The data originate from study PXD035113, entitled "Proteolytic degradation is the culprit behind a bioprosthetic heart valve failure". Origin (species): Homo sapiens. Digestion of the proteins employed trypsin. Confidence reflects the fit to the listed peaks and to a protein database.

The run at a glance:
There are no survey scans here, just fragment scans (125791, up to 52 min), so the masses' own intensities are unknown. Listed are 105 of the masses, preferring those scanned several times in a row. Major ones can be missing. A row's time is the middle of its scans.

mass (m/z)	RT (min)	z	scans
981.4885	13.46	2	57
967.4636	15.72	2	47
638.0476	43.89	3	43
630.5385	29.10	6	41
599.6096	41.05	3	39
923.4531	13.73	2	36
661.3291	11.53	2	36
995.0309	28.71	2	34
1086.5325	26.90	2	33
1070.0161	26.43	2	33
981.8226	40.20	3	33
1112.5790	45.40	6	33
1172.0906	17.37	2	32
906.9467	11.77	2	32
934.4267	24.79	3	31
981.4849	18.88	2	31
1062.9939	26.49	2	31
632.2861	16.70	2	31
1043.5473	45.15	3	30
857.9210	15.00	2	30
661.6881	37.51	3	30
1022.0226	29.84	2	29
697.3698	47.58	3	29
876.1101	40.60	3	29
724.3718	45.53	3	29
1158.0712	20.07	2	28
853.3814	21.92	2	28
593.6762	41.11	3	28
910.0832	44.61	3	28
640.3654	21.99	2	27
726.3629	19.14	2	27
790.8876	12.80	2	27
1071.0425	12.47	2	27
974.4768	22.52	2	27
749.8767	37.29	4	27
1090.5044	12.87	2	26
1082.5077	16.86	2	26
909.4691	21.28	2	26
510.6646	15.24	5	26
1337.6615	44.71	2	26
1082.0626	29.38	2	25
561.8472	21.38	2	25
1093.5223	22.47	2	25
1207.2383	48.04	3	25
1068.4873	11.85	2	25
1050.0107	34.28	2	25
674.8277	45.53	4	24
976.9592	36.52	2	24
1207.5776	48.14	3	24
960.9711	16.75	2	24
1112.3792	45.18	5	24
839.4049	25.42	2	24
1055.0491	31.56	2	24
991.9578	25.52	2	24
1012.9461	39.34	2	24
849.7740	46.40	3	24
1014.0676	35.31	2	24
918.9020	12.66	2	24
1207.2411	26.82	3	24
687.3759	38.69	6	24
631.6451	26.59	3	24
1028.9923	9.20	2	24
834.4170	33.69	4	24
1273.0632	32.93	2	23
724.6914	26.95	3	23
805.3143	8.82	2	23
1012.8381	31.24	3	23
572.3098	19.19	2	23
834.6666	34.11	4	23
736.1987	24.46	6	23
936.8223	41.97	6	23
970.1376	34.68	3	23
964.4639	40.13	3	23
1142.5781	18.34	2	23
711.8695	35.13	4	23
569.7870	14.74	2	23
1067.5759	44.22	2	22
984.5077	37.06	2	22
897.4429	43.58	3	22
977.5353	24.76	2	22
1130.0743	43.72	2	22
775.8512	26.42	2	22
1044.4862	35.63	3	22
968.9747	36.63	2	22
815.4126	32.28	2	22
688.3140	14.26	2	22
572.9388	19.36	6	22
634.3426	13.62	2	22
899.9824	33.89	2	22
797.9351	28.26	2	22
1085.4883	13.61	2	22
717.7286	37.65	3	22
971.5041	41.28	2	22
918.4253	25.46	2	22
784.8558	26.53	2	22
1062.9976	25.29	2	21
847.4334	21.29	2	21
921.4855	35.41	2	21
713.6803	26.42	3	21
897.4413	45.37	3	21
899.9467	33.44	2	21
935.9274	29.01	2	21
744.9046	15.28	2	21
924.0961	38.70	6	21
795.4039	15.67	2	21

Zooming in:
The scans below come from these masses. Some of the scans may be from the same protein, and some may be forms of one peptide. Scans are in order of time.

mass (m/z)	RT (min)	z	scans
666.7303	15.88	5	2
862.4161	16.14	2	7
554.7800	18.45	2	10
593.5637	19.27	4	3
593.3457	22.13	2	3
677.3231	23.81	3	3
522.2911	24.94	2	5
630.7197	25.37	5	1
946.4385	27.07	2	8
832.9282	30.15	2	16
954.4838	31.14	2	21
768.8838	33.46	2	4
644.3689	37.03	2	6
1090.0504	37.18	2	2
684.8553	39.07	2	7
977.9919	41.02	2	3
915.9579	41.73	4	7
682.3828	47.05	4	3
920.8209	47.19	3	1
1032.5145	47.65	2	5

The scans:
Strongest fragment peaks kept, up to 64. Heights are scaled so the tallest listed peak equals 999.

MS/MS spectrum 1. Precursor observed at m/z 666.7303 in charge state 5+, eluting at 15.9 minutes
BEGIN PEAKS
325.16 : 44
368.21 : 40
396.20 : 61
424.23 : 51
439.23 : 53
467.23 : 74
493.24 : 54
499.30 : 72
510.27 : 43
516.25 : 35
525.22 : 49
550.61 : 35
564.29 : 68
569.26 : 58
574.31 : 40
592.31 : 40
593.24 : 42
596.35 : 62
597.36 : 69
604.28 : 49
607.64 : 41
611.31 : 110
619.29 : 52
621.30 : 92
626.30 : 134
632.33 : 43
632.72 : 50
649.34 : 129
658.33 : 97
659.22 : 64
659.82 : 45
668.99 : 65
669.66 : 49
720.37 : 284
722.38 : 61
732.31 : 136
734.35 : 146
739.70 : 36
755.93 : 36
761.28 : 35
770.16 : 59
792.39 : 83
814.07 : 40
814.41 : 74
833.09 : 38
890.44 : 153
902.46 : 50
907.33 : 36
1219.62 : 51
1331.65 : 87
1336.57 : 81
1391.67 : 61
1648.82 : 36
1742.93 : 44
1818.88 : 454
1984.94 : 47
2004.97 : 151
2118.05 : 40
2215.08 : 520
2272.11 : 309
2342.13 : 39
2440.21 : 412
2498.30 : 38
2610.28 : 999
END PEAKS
Labelled peaks: y(6) (626.30), y(12)^2 (611.31), y(14) (1391.67), y(16) (1648.82), y(18) (1818.88), y(20) (2004.97), y(20)^3 (668.99), y(21) (2118.05), y(22) (2215.08), y(23) (2272.11), y(25) (2440.21), y(25)^3 (814.07), y(26)^3 (833.09), y(27) (2610.28), b(7) (592.31), b(8) (649.34), b(9) (720.37), b(11) (890.44), b(7)-H2O (574.31), internal P[+15.9949]GPAGA (467.23), internal PP[+15.9949]GPAG (493.24), y(25)^3 isotope (814.41)
Peptide call: VGPP[+15.9949]GPAGAP[+15.9949]GPAGPLGEP[+15.9949]GKEGP[+15.9949]PGLRGDP[+15.9949]GSHGR (very low, 30%); alternatively VGP[+15.9949]PGPAGAP[+15.9949]GPAGPLGEP[+15.9949]GKEGPP[+15.9949]GLRGDP[+15.9949]GSHGR (very low, 5%)

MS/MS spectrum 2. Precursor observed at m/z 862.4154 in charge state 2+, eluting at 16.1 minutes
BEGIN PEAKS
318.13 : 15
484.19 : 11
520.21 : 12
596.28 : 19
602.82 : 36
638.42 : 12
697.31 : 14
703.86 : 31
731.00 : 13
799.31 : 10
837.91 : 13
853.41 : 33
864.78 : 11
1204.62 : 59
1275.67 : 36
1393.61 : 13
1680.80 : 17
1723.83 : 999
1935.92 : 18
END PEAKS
Labelled peaks: y(11)^2 (602.82), y(12) (1275.67), y(13)^2 (703.86), b(3) (318.13), b(5) (520.21), b(11)^2 (596.28), b(13) (1393.61), b(13)^2 (697.31), parent-H2O^2 (853.41), parent (1723.83)
Peptide call: TTDMAPSKETEMALAK (fairly high, 90%)

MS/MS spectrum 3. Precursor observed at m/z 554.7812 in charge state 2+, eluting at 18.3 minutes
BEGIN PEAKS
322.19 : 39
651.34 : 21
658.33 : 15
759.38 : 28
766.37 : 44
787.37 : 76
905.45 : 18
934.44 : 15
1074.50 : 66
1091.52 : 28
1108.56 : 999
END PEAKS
Labelled peaks: y(2) (322.19), y(5) (651.34), y(6) (766.37), b(5) (658.33), b(6) (787.37), b(7) (934.44), y(7)-NH3 (905.45), a(6) (759.38), parent (1108.56)
Peptide call: WRDSLEFR (high, 99%)

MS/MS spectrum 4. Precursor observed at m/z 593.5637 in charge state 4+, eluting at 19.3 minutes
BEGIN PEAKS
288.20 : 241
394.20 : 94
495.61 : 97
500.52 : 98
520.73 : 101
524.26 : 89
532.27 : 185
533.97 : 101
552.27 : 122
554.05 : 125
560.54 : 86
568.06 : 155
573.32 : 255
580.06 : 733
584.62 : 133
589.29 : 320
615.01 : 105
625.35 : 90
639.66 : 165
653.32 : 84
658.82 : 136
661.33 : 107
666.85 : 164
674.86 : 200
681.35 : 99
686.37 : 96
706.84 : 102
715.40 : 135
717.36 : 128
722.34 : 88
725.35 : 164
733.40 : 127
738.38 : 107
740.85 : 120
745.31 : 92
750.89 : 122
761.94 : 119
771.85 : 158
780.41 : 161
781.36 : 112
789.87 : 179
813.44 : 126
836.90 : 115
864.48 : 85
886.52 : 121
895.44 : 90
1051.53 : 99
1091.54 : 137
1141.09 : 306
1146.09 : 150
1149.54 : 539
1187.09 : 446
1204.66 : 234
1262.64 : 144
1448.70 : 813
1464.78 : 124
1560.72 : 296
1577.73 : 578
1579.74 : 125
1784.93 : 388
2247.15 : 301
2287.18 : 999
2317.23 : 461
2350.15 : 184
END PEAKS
Labelled peaks: y(2) (288.20), y(4) (532.27), y(7) (813.44), b(5) (552.27), y(12)-H2O^2 (750.89), b(7)-H2O (722.34), b(12)-H2O^2 (706.84)
Peptide call: ATEHLSTLSEK[+162.0528]AKPALEDLR (very low, 15%); alternatively ATEHLSTLSEKAK[+162.0528]PALEDLR (very low, 10%)

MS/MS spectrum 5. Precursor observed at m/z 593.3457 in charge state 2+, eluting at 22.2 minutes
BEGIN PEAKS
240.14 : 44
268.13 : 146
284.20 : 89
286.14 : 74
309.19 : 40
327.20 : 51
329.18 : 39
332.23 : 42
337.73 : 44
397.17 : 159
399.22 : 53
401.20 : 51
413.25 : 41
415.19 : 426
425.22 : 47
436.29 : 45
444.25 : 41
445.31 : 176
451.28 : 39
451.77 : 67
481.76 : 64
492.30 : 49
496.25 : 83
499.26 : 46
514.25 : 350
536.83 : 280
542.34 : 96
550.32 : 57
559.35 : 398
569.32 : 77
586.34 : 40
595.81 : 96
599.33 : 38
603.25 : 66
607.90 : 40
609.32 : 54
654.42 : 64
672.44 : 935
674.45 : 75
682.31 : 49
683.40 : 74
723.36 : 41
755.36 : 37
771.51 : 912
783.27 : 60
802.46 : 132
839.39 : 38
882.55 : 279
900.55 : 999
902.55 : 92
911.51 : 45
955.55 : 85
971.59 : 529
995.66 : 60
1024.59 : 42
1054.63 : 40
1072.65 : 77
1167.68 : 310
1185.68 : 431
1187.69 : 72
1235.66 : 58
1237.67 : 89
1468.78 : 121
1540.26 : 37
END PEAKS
Labelled peaks: y(3) (332.23), y(4) (445.31), y(5) (559.35), y(6) (672.44), y(7) (771.51), y(8) (900.55), y(9) (971.59), y(10) (1072.65), y(10)^2 (536.83), b(3) (286.14), b(4) (415.19), b(5) (514.25), y(5)-NH3 (542.34), y(8)-H2O (882.55), y(10)-H2O (1054.63), b(3)-H2O (268.13), b(4)-H2O (397.17), b(5)-H2O (496.25), b(6)-H2O (609.32), b(7)-H2O (723.36), parent (1185.68), internal VLN (327.20), internal NIGK (413.25)
Peptide call: [+42.0106]-ATAEVLNIGKK (high, 99%)

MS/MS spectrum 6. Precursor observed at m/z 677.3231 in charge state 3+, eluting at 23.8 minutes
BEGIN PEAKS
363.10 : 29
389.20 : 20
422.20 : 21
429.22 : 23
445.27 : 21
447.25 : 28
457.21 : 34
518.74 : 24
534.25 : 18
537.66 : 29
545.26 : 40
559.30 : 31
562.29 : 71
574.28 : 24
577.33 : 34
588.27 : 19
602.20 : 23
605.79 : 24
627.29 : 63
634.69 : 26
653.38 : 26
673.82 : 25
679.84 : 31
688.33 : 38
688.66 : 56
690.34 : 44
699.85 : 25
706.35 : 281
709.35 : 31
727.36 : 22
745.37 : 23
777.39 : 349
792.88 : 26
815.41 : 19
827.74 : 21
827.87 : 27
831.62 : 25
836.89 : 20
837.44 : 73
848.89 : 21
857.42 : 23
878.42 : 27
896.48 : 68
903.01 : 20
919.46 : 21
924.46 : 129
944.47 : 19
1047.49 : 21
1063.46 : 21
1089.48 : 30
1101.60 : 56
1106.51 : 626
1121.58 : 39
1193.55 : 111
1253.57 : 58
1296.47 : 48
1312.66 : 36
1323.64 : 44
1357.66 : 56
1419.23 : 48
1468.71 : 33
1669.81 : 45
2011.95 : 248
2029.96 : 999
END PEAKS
Labelled peaks: y(5) (447.25), y(6) (562.29), y(7) (690.34), y(11) (1106.51), y(12) (1253.57), y(12)^2 (627.29), b(6) (706.35), b(7) (777.39), b(7)^2 (389.20), b(8) (924.46), b(11) (1193.55), b(13) (1468.71), y(6)-NH3 (545.26), y(11)-NH3 (1089.48), b(5)-H2O (559.30), b(6)-H2O (688.33), b(11)-H2O^2 (588.27), parent (2029.96)
Peptide call: RLYGSEAFAT[-18.0106]DFQDSAAAK (very low, 25%); alternatively RLYGSEAFATD[-18.0106]FQDSAAAK (very low, 15%)

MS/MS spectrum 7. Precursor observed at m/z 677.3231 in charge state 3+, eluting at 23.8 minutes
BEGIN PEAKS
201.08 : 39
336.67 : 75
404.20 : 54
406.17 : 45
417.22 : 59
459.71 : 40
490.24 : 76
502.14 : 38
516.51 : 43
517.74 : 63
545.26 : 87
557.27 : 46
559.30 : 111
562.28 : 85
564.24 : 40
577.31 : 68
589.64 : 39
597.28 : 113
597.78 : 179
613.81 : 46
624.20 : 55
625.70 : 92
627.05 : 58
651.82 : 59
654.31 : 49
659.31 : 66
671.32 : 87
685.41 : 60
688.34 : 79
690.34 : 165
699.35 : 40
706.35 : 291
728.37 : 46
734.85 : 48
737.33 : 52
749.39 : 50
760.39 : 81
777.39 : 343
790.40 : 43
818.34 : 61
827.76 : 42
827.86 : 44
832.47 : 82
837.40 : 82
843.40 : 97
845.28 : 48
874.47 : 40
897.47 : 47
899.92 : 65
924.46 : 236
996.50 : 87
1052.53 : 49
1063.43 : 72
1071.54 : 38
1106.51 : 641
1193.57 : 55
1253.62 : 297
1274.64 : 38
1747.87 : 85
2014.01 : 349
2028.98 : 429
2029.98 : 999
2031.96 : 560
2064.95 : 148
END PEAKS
Labelled peaks: y(6) (562.28), y(7) (690.34), y(8) (837.40), y(11) (1106.51), b(5) (577.31), b(6) (706.35), b(7) (777.39), b(8) (924.46), b(11) (1193.57), b(11)^2 (597.28), b(13)^2 (734.85), y(6)-NH3 (545.26), y(7)-H2O^2 (336.67), b(5)-H2O (559.30), b(6)-H2O (688.34), parent-H2O^3 (671.32)
Peptide call: RLYGSEAFAT[-18.0106]DFQDSAAAK (very low, 25%); alternatively RLYGSEAFATD[-18.0106]FQDSAAAK (very low, 15%)

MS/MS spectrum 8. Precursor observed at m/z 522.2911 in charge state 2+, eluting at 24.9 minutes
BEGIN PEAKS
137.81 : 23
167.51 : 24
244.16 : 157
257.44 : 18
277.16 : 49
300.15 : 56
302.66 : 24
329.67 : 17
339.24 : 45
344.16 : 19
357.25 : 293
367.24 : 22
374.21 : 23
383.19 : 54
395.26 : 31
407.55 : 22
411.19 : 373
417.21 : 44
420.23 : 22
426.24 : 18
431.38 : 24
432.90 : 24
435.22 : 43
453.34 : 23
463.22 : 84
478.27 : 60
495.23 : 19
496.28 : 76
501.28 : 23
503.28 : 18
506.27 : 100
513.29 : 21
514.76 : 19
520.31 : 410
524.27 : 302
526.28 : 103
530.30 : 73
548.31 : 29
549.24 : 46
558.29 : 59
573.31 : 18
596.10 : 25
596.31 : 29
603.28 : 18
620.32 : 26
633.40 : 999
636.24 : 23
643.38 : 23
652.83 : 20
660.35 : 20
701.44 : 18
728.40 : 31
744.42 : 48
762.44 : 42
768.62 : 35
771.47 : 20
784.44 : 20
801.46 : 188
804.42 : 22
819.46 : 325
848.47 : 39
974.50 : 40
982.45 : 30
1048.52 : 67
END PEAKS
Labelled peaks: y(2) (244.16), y(3) (357.25), y(4) (520.31), y(5) (633.40), y(6) (762.44), y(7) (819.46), b(4) (411.19), b(5) (524.27), y(4)-NH3 (503.28), y(6)-H2O (744.42), a(4) (383.19), a(5) (496.28), internal LY (277.16), internal IGE (300.15), internal GELY (463.22)
Peptide call: [-18.0106]-EIGELYLPK (medium, 75%)

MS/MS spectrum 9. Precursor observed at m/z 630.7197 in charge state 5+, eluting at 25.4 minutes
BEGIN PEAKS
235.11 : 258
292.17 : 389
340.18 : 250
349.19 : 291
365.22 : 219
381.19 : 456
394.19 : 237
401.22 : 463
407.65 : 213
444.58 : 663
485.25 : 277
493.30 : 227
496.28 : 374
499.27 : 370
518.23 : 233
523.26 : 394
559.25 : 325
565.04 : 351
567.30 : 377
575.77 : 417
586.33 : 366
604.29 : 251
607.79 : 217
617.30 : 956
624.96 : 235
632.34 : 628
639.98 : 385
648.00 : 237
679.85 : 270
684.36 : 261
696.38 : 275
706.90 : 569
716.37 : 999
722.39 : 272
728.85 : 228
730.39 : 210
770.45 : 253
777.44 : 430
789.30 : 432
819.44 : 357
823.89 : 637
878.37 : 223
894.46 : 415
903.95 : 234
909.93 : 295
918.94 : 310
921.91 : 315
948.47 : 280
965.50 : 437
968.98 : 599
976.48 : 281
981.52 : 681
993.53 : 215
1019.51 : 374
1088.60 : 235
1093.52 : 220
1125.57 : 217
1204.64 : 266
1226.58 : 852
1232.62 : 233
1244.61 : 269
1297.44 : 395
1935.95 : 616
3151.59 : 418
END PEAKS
Labelled peaks: y(5) (518.23), y(6) (617.30), b(4) (381.19), b(7) (730.39), b(13)^2 (679.85), b(18) (1935.95)
Peptide call: VSGHLHVGHTPVHFTDVDLHAYIVGNDGR (low, 60%)

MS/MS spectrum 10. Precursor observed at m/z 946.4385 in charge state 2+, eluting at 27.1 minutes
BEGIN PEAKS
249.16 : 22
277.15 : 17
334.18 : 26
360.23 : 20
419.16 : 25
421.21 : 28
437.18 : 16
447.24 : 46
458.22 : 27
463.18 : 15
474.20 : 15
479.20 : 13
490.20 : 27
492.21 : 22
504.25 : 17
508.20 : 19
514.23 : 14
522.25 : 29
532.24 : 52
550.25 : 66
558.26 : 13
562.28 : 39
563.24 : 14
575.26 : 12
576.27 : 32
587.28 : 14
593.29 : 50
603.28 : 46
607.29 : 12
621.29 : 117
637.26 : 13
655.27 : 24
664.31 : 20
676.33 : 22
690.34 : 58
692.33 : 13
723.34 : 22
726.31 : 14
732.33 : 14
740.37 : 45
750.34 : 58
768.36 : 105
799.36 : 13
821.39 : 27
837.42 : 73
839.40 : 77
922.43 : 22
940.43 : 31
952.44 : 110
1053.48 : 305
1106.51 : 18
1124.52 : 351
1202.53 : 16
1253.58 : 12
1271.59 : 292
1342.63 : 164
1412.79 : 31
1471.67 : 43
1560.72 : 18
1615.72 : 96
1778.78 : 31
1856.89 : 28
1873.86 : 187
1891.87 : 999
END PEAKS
Labelled peaks: y(4) (360.23), y(6) (562.28), y(7) (690.34), y(8) (837.42), y(9) (952.44), y(10) (1053.48), y(11) (1124.52), y(12) (1271.59), y(13) (1342.63), y(14) (1471.67), y(16) (1615.72), y(17) (1778.78), b(2) (277.15), b(3) (334.18), b(4) (421.21), b(5) (550.25), b(6) (621.29), b(7) (768.36), b(8) (839.40), b(9) (940.43), b(11) (1202.53), y(11)-H2O (1106.51), y(12)-H2O (1253.58), y(16)-H2O^2 (799.36), b(5)-H2O (532.24), b(6)-H2O (603.28), b(7)-H2O (750.34), b(8)-H2O (821.39), b(9)-H2O (922.43), a(2) (249.16), a(6) (593.29), parent (1891.87), internal TDFQ (492.21)
Peptide call: LYGSEAFATDFQDSAAAK (high, 99%)

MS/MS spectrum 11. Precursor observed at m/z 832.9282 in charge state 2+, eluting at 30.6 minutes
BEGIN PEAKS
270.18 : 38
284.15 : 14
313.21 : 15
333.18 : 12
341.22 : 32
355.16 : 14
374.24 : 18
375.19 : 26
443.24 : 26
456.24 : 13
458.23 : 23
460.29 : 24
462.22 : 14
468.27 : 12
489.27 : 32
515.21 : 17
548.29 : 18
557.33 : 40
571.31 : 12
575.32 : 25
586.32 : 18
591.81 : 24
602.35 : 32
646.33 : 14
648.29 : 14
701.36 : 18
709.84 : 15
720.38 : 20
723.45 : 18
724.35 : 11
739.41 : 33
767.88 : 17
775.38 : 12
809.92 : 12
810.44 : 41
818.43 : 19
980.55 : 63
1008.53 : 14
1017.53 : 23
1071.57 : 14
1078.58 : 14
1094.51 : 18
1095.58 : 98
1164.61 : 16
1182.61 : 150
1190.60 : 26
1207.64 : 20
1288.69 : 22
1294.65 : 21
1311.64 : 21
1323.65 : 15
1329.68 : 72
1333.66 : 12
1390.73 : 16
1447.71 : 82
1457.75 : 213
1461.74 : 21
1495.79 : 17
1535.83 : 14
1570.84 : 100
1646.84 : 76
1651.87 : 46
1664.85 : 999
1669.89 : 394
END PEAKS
Labelled peaks: y(3) (333.18), y(4) (462.22), y(10) (1207.64), y(11) (1294.65), y(13) (1535.83), b(4) (458.23), b(5) (571.31), b(12) (1447.71), b(12)^2 (724.35), y(10)-NH3 (1190.60), y(12)-NH3 (1390.73), parent (1664.85)
Peptide call: EQLSLLDRFTEDAK (fairly high, 90%)

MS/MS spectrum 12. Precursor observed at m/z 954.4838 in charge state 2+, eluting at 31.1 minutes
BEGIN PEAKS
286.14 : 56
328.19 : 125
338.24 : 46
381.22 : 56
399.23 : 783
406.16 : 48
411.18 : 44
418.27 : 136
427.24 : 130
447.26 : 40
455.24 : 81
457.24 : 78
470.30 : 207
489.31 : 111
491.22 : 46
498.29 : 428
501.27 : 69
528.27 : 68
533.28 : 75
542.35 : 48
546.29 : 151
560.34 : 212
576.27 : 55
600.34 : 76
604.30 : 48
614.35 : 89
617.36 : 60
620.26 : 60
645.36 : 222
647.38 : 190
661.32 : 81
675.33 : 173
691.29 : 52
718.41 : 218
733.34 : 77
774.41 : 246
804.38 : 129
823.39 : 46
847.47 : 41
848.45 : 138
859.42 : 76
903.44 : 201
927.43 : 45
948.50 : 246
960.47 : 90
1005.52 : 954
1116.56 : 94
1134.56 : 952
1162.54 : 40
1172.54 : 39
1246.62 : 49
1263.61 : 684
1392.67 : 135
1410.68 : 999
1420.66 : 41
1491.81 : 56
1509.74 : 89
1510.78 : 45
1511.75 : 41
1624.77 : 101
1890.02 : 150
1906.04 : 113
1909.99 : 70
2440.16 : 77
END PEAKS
Labelled peaks: y(4) (418.27), y(5) (489.31), y(6) (560.34), y(7) (647.38), y(8) (718.41), y(9) (847.47), y(10) (948.50), y(11) (1005.52), y(12) (1134.56), y(13) (1263.61), y(14) (1410.68), y(15) (1509.74), y(16) (1624.77), b(4) (399.23), b(5) (498.29), b(6) (645.36), b(7) (774.41), b(8) (903.44), b(9) (960.47), y(12)-H2O (1116.56), y(14)-H2O (1392.67), y(16)-NH3^2 (804.38), b(4)-H2O (381.22), b(11)-H2O (1172.54), a(5) (470.30), a(6) (617.36), internal FEE (406.16), internal DVFE (491.22)
Peptide call: AVLDVFEEGTEASAATAVK (high, 99%)

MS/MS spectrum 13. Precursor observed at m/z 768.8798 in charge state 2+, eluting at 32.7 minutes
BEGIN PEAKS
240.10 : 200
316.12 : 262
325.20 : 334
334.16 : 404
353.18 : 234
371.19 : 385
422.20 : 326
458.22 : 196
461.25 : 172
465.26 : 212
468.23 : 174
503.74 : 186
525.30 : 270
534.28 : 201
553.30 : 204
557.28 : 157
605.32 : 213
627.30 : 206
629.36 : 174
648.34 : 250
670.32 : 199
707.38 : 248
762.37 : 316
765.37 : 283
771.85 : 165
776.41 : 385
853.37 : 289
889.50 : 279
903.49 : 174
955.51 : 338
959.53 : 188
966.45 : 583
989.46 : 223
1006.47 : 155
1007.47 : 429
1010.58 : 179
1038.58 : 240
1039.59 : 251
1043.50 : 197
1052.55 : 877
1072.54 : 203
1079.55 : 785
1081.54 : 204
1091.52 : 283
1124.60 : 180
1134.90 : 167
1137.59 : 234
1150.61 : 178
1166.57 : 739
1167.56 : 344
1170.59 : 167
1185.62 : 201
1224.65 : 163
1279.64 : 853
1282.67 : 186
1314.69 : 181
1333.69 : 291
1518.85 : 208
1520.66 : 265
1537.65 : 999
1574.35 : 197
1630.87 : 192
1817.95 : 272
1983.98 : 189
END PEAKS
Against scan 11, the neutral mass is about 128.10 Da lighter. Shared peaks include scan 11's b(4). Shifted by that mass: scan 11's y(10) to 1079.55 (y(9) here), y(11) to 1166.57 (y(10) here).
Labelled peaks: y(7) (853.37), y(8) (966.45), y(9) (1079.55), y(10) (1166.57), y(11) (1279.64), b(3) (371.19), b(4) (458.22), b(8) (955.51), y(3)-H2O (316.12), b(2)-H2O (240.10), b(3)-H2O (353.18), b(5)-H2O (553.30), b(10)-H2O (1185.62), b(11)-H2O (1314.69)
Peptide call: EQLSLLDRFTEDA (high, 99%)

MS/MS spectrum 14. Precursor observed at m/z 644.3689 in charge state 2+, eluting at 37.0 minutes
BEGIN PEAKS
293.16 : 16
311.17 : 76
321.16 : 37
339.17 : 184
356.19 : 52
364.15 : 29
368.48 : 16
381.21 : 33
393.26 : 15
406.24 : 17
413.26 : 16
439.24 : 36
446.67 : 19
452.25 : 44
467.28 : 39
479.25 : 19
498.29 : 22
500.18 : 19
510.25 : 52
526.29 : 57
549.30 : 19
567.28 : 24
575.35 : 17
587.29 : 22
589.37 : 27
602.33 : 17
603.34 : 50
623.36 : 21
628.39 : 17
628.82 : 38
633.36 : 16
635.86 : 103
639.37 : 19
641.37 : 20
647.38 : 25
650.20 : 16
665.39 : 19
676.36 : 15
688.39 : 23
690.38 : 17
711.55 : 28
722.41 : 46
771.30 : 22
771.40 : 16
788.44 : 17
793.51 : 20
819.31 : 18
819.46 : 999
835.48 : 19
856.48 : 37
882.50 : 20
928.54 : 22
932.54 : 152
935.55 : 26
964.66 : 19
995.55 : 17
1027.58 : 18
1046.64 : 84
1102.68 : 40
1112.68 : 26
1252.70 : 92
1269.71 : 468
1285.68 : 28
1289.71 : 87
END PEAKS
Labelled peaks: y(3) (381.21), y(6) (722.41), y(7) (819.46), y(8) (932.54), b(3) (356.19), b(3)-NH3 (339.17), b(4)-NH3 (452.25), b(5)-NH3 (549.30), b(6)-H2O (647.38), parent-NH3^2 (635.86), internal ESF (364.15), internal PVLES (526.29)
Peptide call: [+57.0215]-QGLLPVLESFK (low, 55%)

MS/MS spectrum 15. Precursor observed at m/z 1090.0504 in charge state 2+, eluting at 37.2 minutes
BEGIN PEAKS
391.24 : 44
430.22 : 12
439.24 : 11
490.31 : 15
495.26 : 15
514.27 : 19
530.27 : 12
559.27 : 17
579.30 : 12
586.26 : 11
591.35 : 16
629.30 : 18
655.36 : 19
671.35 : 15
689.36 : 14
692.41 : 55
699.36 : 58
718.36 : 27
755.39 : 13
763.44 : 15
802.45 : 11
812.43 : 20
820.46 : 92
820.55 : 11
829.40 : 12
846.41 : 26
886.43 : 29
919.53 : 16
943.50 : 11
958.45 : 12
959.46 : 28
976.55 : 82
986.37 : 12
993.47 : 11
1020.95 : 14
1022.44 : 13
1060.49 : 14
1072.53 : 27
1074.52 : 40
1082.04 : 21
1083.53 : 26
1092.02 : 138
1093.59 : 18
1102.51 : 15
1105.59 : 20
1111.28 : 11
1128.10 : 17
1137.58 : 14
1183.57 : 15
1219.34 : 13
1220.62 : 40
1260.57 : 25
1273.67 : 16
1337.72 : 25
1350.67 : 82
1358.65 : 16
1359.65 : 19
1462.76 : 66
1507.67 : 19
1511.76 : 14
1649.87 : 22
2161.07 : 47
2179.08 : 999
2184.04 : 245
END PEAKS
Labelled peaks: y(3) (391.24), y(4) (490.31), y(5) (591.35), y(6) (692.41), y(7) (763.44), y(8) (820.46), y(9) (919.53), y(10) (976.55), y(11) (1105.59), y(12) (1220.62), y(14) (1462.76), b(5) (430.22), b(10) (1074.52), b(12) (1260.57), b(13) (1359.65), y(8)-H2O (802.45), b(8)-H2O (812.43)
Peptide call: LSAASTWLEDEGVGATTVMLK (high, 99%)

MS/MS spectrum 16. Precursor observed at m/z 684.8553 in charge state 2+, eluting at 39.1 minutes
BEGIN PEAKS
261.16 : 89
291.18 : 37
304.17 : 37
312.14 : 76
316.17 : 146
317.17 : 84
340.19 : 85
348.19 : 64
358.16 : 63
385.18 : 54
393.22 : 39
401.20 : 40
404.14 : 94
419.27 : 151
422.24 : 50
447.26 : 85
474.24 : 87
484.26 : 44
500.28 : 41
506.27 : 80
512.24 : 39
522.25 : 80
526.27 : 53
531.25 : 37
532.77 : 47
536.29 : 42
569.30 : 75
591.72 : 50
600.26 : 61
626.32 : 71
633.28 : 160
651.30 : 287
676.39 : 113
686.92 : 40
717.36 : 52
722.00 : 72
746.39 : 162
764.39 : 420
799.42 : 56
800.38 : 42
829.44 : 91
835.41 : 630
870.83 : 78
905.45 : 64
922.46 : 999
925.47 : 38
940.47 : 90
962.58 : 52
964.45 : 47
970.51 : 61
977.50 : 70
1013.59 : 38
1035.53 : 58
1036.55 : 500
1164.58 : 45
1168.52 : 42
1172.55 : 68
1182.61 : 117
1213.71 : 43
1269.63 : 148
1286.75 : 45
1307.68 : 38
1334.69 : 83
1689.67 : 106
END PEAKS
Labelled peaks: y(3) (393.22), y(4) (522.25), y(5) (651.30), y(6) (764.39), y(7) (835.41), y(8) (922.46), y(9) (1035.53), y(10) (1182.61), y(11) (1269.63), b(4) (447.26), y(5)-H2O (633.28), y(10)-H2O (1164.58), y(11)-H2O^2 (626.32), b(3)-H2O (316.17), b(8)-H2O (829.44), a(4) (419.27), internal SALE (401.20)
Peptide call: VSFLSALEEYT[-18.0106]K (low, 60%); alternatively VSFLSALEE[-18.0106]YTK (very low, 15%); alternatively VSFLSALE[-18.0106]EYTK (very low, 10%)

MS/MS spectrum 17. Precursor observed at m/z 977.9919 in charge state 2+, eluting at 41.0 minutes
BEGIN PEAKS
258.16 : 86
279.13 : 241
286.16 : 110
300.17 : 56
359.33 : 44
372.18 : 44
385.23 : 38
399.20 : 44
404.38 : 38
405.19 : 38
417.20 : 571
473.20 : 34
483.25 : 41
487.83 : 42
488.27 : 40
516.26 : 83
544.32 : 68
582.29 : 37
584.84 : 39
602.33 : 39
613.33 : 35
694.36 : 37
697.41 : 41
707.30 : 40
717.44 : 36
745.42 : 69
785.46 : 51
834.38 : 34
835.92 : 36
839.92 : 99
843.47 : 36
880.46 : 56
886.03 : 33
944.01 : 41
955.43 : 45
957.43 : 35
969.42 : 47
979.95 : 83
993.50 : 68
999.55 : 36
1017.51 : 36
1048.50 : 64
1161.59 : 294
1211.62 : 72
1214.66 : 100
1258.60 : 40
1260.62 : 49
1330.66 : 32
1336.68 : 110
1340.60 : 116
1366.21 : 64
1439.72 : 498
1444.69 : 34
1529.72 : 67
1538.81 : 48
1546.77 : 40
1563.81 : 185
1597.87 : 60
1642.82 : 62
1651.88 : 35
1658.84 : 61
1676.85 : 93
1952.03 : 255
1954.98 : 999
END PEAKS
Labelled peaks: y(2) (279.13), y(7) (880.46), y(10) (1211.62), y(12) (1439.72), y(13) (1538.81), b(2) (286.16), b(3) (417.20), b(4) (516.26), b(14) (1676.85), y(8)-H2O^2 (488.27), b(12)-H2O (1444.69), b(14)-H2O (1658.84), a(2) (258.16), parent (1954.98)
Peptide call: WVMVPMMSLHHLTIPY (low, 60%)

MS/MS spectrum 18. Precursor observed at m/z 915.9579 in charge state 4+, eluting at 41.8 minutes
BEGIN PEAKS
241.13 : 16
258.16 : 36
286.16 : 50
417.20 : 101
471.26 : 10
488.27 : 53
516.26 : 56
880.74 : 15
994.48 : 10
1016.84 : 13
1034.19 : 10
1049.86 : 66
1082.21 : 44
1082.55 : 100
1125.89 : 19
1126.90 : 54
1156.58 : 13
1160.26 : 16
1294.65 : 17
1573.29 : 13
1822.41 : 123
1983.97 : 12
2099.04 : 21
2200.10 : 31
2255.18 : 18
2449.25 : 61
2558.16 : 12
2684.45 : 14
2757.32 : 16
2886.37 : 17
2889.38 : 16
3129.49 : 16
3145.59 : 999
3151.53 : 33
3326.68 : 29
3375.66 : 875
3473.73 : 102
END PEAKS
Labelled peaks: y(20) (2449.25), y(25)^3 (1016.84), y(26) (3145.59), y(26)^2 (1573.29), y(27)^3 (1082.21), y(28) (3375.66), y(28)^3 (1125.89), b(2) (286.16), b(3) (417.20), b(4) (516.26), a(2) (258.16), a(4) (488.27)
Peptide call: WVMVPMMSLHHLTIPYFRDEELSC[+57.0215]TVVELK (low, 60%)

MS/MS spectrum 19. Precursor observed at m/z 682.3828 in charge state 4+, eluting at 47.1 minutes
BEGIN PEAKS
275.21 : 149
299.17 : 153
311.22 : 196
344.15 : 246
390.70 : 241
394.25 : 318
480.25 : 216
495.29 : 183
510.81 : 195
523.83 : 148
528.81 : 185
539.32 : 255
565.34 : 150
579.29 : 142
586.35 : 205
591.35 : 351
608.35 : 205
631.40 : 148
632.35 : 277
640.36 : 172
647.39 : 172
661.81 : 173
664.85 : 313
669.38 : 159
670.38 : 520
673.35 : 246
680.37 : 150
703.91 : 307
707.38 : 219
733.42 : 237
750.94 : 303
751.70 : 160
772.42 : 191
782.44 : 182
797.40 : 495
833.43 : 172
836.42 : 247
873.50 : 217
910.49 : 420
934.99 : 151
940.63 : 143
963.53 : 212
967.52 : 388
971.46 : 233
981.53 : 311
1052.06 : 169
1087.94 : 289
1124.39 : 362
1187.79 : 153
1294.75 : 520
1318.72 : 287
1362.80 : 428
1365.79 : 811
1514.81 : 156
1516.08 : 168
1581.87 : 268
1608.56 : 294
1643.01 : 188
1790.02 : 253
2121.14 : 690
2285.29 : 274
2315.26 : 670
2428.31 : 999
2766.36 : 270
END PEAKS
Labelled peaks: y(2) (275.21), y(4) (539.32), y(6) (797.40), y(7) (910.49), y(8) (981.53), y(11)^2 (664.85), y(13) (1514.81), y(20) (2315.26), y(20)^3 (772.42), y(21) (2428.31), b(3) (299.17), b(16)^2 (873.50), y(8)-H2O (963.53), b(6)-NH3 (591.35), b(12)-NH3 (1294.75), b(12)-H2O^2 (647.39), internal PVLESF (673.35)
Peptide call: QGLLPVLESFKVSFLSALEEYTKK (fairly high, 90%)

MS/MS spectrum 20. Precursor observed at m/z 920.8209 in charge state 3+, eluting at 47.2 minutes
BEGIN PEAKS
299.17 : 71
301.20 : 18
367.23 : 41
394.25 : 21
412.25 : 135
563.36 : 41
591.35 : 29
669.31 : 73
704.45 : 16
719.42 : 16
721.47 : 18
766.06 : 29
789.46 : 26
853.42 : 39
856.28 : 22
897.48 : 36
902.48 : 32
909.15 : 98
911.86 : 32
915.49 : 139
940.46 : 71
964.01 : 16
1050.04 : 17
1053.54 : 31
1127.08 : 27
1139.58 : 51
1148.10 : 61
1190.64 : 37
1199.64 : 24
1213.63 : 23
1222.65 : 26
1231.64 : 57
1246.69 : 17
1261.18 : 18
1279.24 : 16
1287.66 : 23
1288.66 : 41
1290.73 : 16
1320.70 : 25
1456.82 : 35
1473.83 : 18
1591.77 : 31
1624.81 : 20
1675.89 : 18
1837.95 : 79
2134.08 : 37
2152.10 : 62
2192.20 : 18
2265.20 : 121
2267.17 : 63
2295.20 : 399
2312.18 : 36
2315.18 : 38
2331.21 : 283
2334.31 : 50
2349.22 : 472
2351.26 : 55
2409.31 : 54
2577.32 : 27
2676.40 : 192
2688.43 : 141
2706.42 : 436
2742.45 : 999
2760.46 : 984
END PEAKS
Labelled peaks: none made
Peptide call: unknown

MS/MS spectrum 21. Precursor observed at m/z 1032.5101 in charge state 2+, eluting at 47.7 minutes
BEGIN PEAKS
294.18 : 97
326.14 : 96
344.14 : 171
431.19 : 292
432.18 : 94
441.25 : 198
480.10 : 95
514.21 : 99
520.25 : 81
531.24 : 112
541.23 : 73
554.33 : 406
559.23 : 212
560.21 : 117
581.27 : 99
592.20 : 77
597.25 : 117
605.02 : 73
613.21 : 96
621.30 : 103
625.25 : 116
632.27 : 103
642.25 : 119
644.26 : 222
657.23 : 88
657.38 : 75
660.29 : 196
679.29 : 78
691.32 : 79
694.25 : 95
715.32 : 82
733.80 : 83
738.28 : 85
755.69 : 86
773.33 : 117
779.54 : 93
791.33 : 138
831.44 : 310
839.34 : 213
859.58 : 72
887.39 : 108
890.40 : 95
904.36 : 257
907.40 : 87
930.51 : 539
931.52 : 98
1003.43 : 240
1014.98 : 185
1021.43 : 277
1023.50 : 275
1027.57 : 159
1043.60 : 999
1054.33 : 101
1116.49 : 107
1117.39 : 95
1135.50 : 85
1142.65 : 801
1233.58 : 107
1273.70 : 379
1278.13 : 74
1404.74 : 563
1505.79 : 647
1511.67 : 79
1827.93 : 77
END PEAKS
Labelled peaks: y(2) (294.18), y(3) (441.25), y(4) (554.33), y(6) (831.44), y(7) (930.51), y(8) (1043.60), y(9) (1142.65), y(10) (1273.70), y(11) (1404.74), y(12) (1505.79), b(3) (344.14), b(5) (559.23), b(6) (660.29), b(7) (791.33), b(9) (1021.43), b(11) (1233.58), b(3)-H2O (326.14), b(5)-H2O (541.23), b(8)-H2O (904.36), b(9)-H2O (1003.43), b(10)-H2O (1116.49), a(5) (531.24), parent-H2O^2 (1023.50)
Peptide call: DLDSQTMMVLVNYIFFK (high, 99%)

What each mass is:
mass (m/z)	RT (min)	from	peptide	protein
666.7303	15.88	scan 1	VGPP[+15.9949]GPAGAP[+15.9949]GPAGPLGEP[+15.9949]GKEGP[+15.9949]PGLRGDP[+15.9949]GSHGR (only a guess)	COL5A2, if the peptide is right
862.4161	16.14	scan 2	TTDMAPSKETEMALAK	MAP4
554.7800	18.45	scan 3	WRDSLEFR	SERPINA3
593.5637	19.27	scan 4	ATEHLSTLSEK[+162.0528]AKPALEDLR (only a guess)	APOA1, if the peptide is right
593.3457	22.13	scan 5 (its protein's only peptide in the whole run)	[+42.0106]-ATAEVLNIGKK	PAICS (rests on one peptide)
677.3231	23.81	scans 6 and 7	RLYGSEAFAT[-18.0106]DFQDSAAAK (only a guess)	SERPINA3, if the peptide is right
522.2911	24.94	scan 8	[-18.0106]-EIGELYLPK (uncertain)	SERPINA3, if the peptide is right
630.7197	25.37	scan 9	VSGHLHVGHTPVHFTDVDLHAYIVGNDGR (uncertain)	NID2, if the peptide is right
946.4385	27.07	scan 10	LYGSEAFATDFQDSAAAK	SERPINA3
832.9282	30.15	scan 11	EQLSLLDRFTEDAK	SERPINA3
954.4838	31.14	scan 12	AVLDVFEEGTEASAATAVK	SERPINA3
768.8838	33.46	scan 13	EQLSLLDRFTEDA	SERPINA3
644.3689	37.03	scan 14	[+57.0215]-QGLLPVLESFK (uncertain)	APOA1, if the peptide is right
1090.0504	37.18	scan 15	LSAASTWLEDEGVGATTVMLK	HYOU1
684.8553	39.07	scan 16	VSFLSALEEYT[-18.0106]K (site uncertain)	APOA1
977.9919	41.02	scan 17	WVMVPMMSLHHLTIPY (uncertain)	SERPINA3, if the peptide is right
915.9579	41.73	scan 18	WVMVPMMSLHHLTIPYFRDEELSC[+57.0215]TVVELK (uncertain)	SERPINA3, if the peptide is right
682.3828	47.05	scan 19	QGLLPVLESFKVSFLSALEEYTKK	APOA1
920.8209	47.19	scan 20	unlabelled	-
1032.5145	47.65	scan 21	DLDSQTMMVLVNYIFFK	SERPINA3

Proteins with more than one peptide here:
- Scans 3, 10, 11, 12, 13 and 21: 6 peptides of Alpha-1-antichymotrypsin (SERPINA3, P01011). These scans cover residues 145-158, 160-177, 198-214, 299-306 and 361-379 of its 423 residues. Scans 6, 7, 8, 17 and 18 may belong here too.
- Scans 16 and 19: 2 peptides of Apolipoprotein A-I (APOA1, P02647). These scans cover residues 240-263 of its 267 residues. Scans 4 and 14 may belong here too.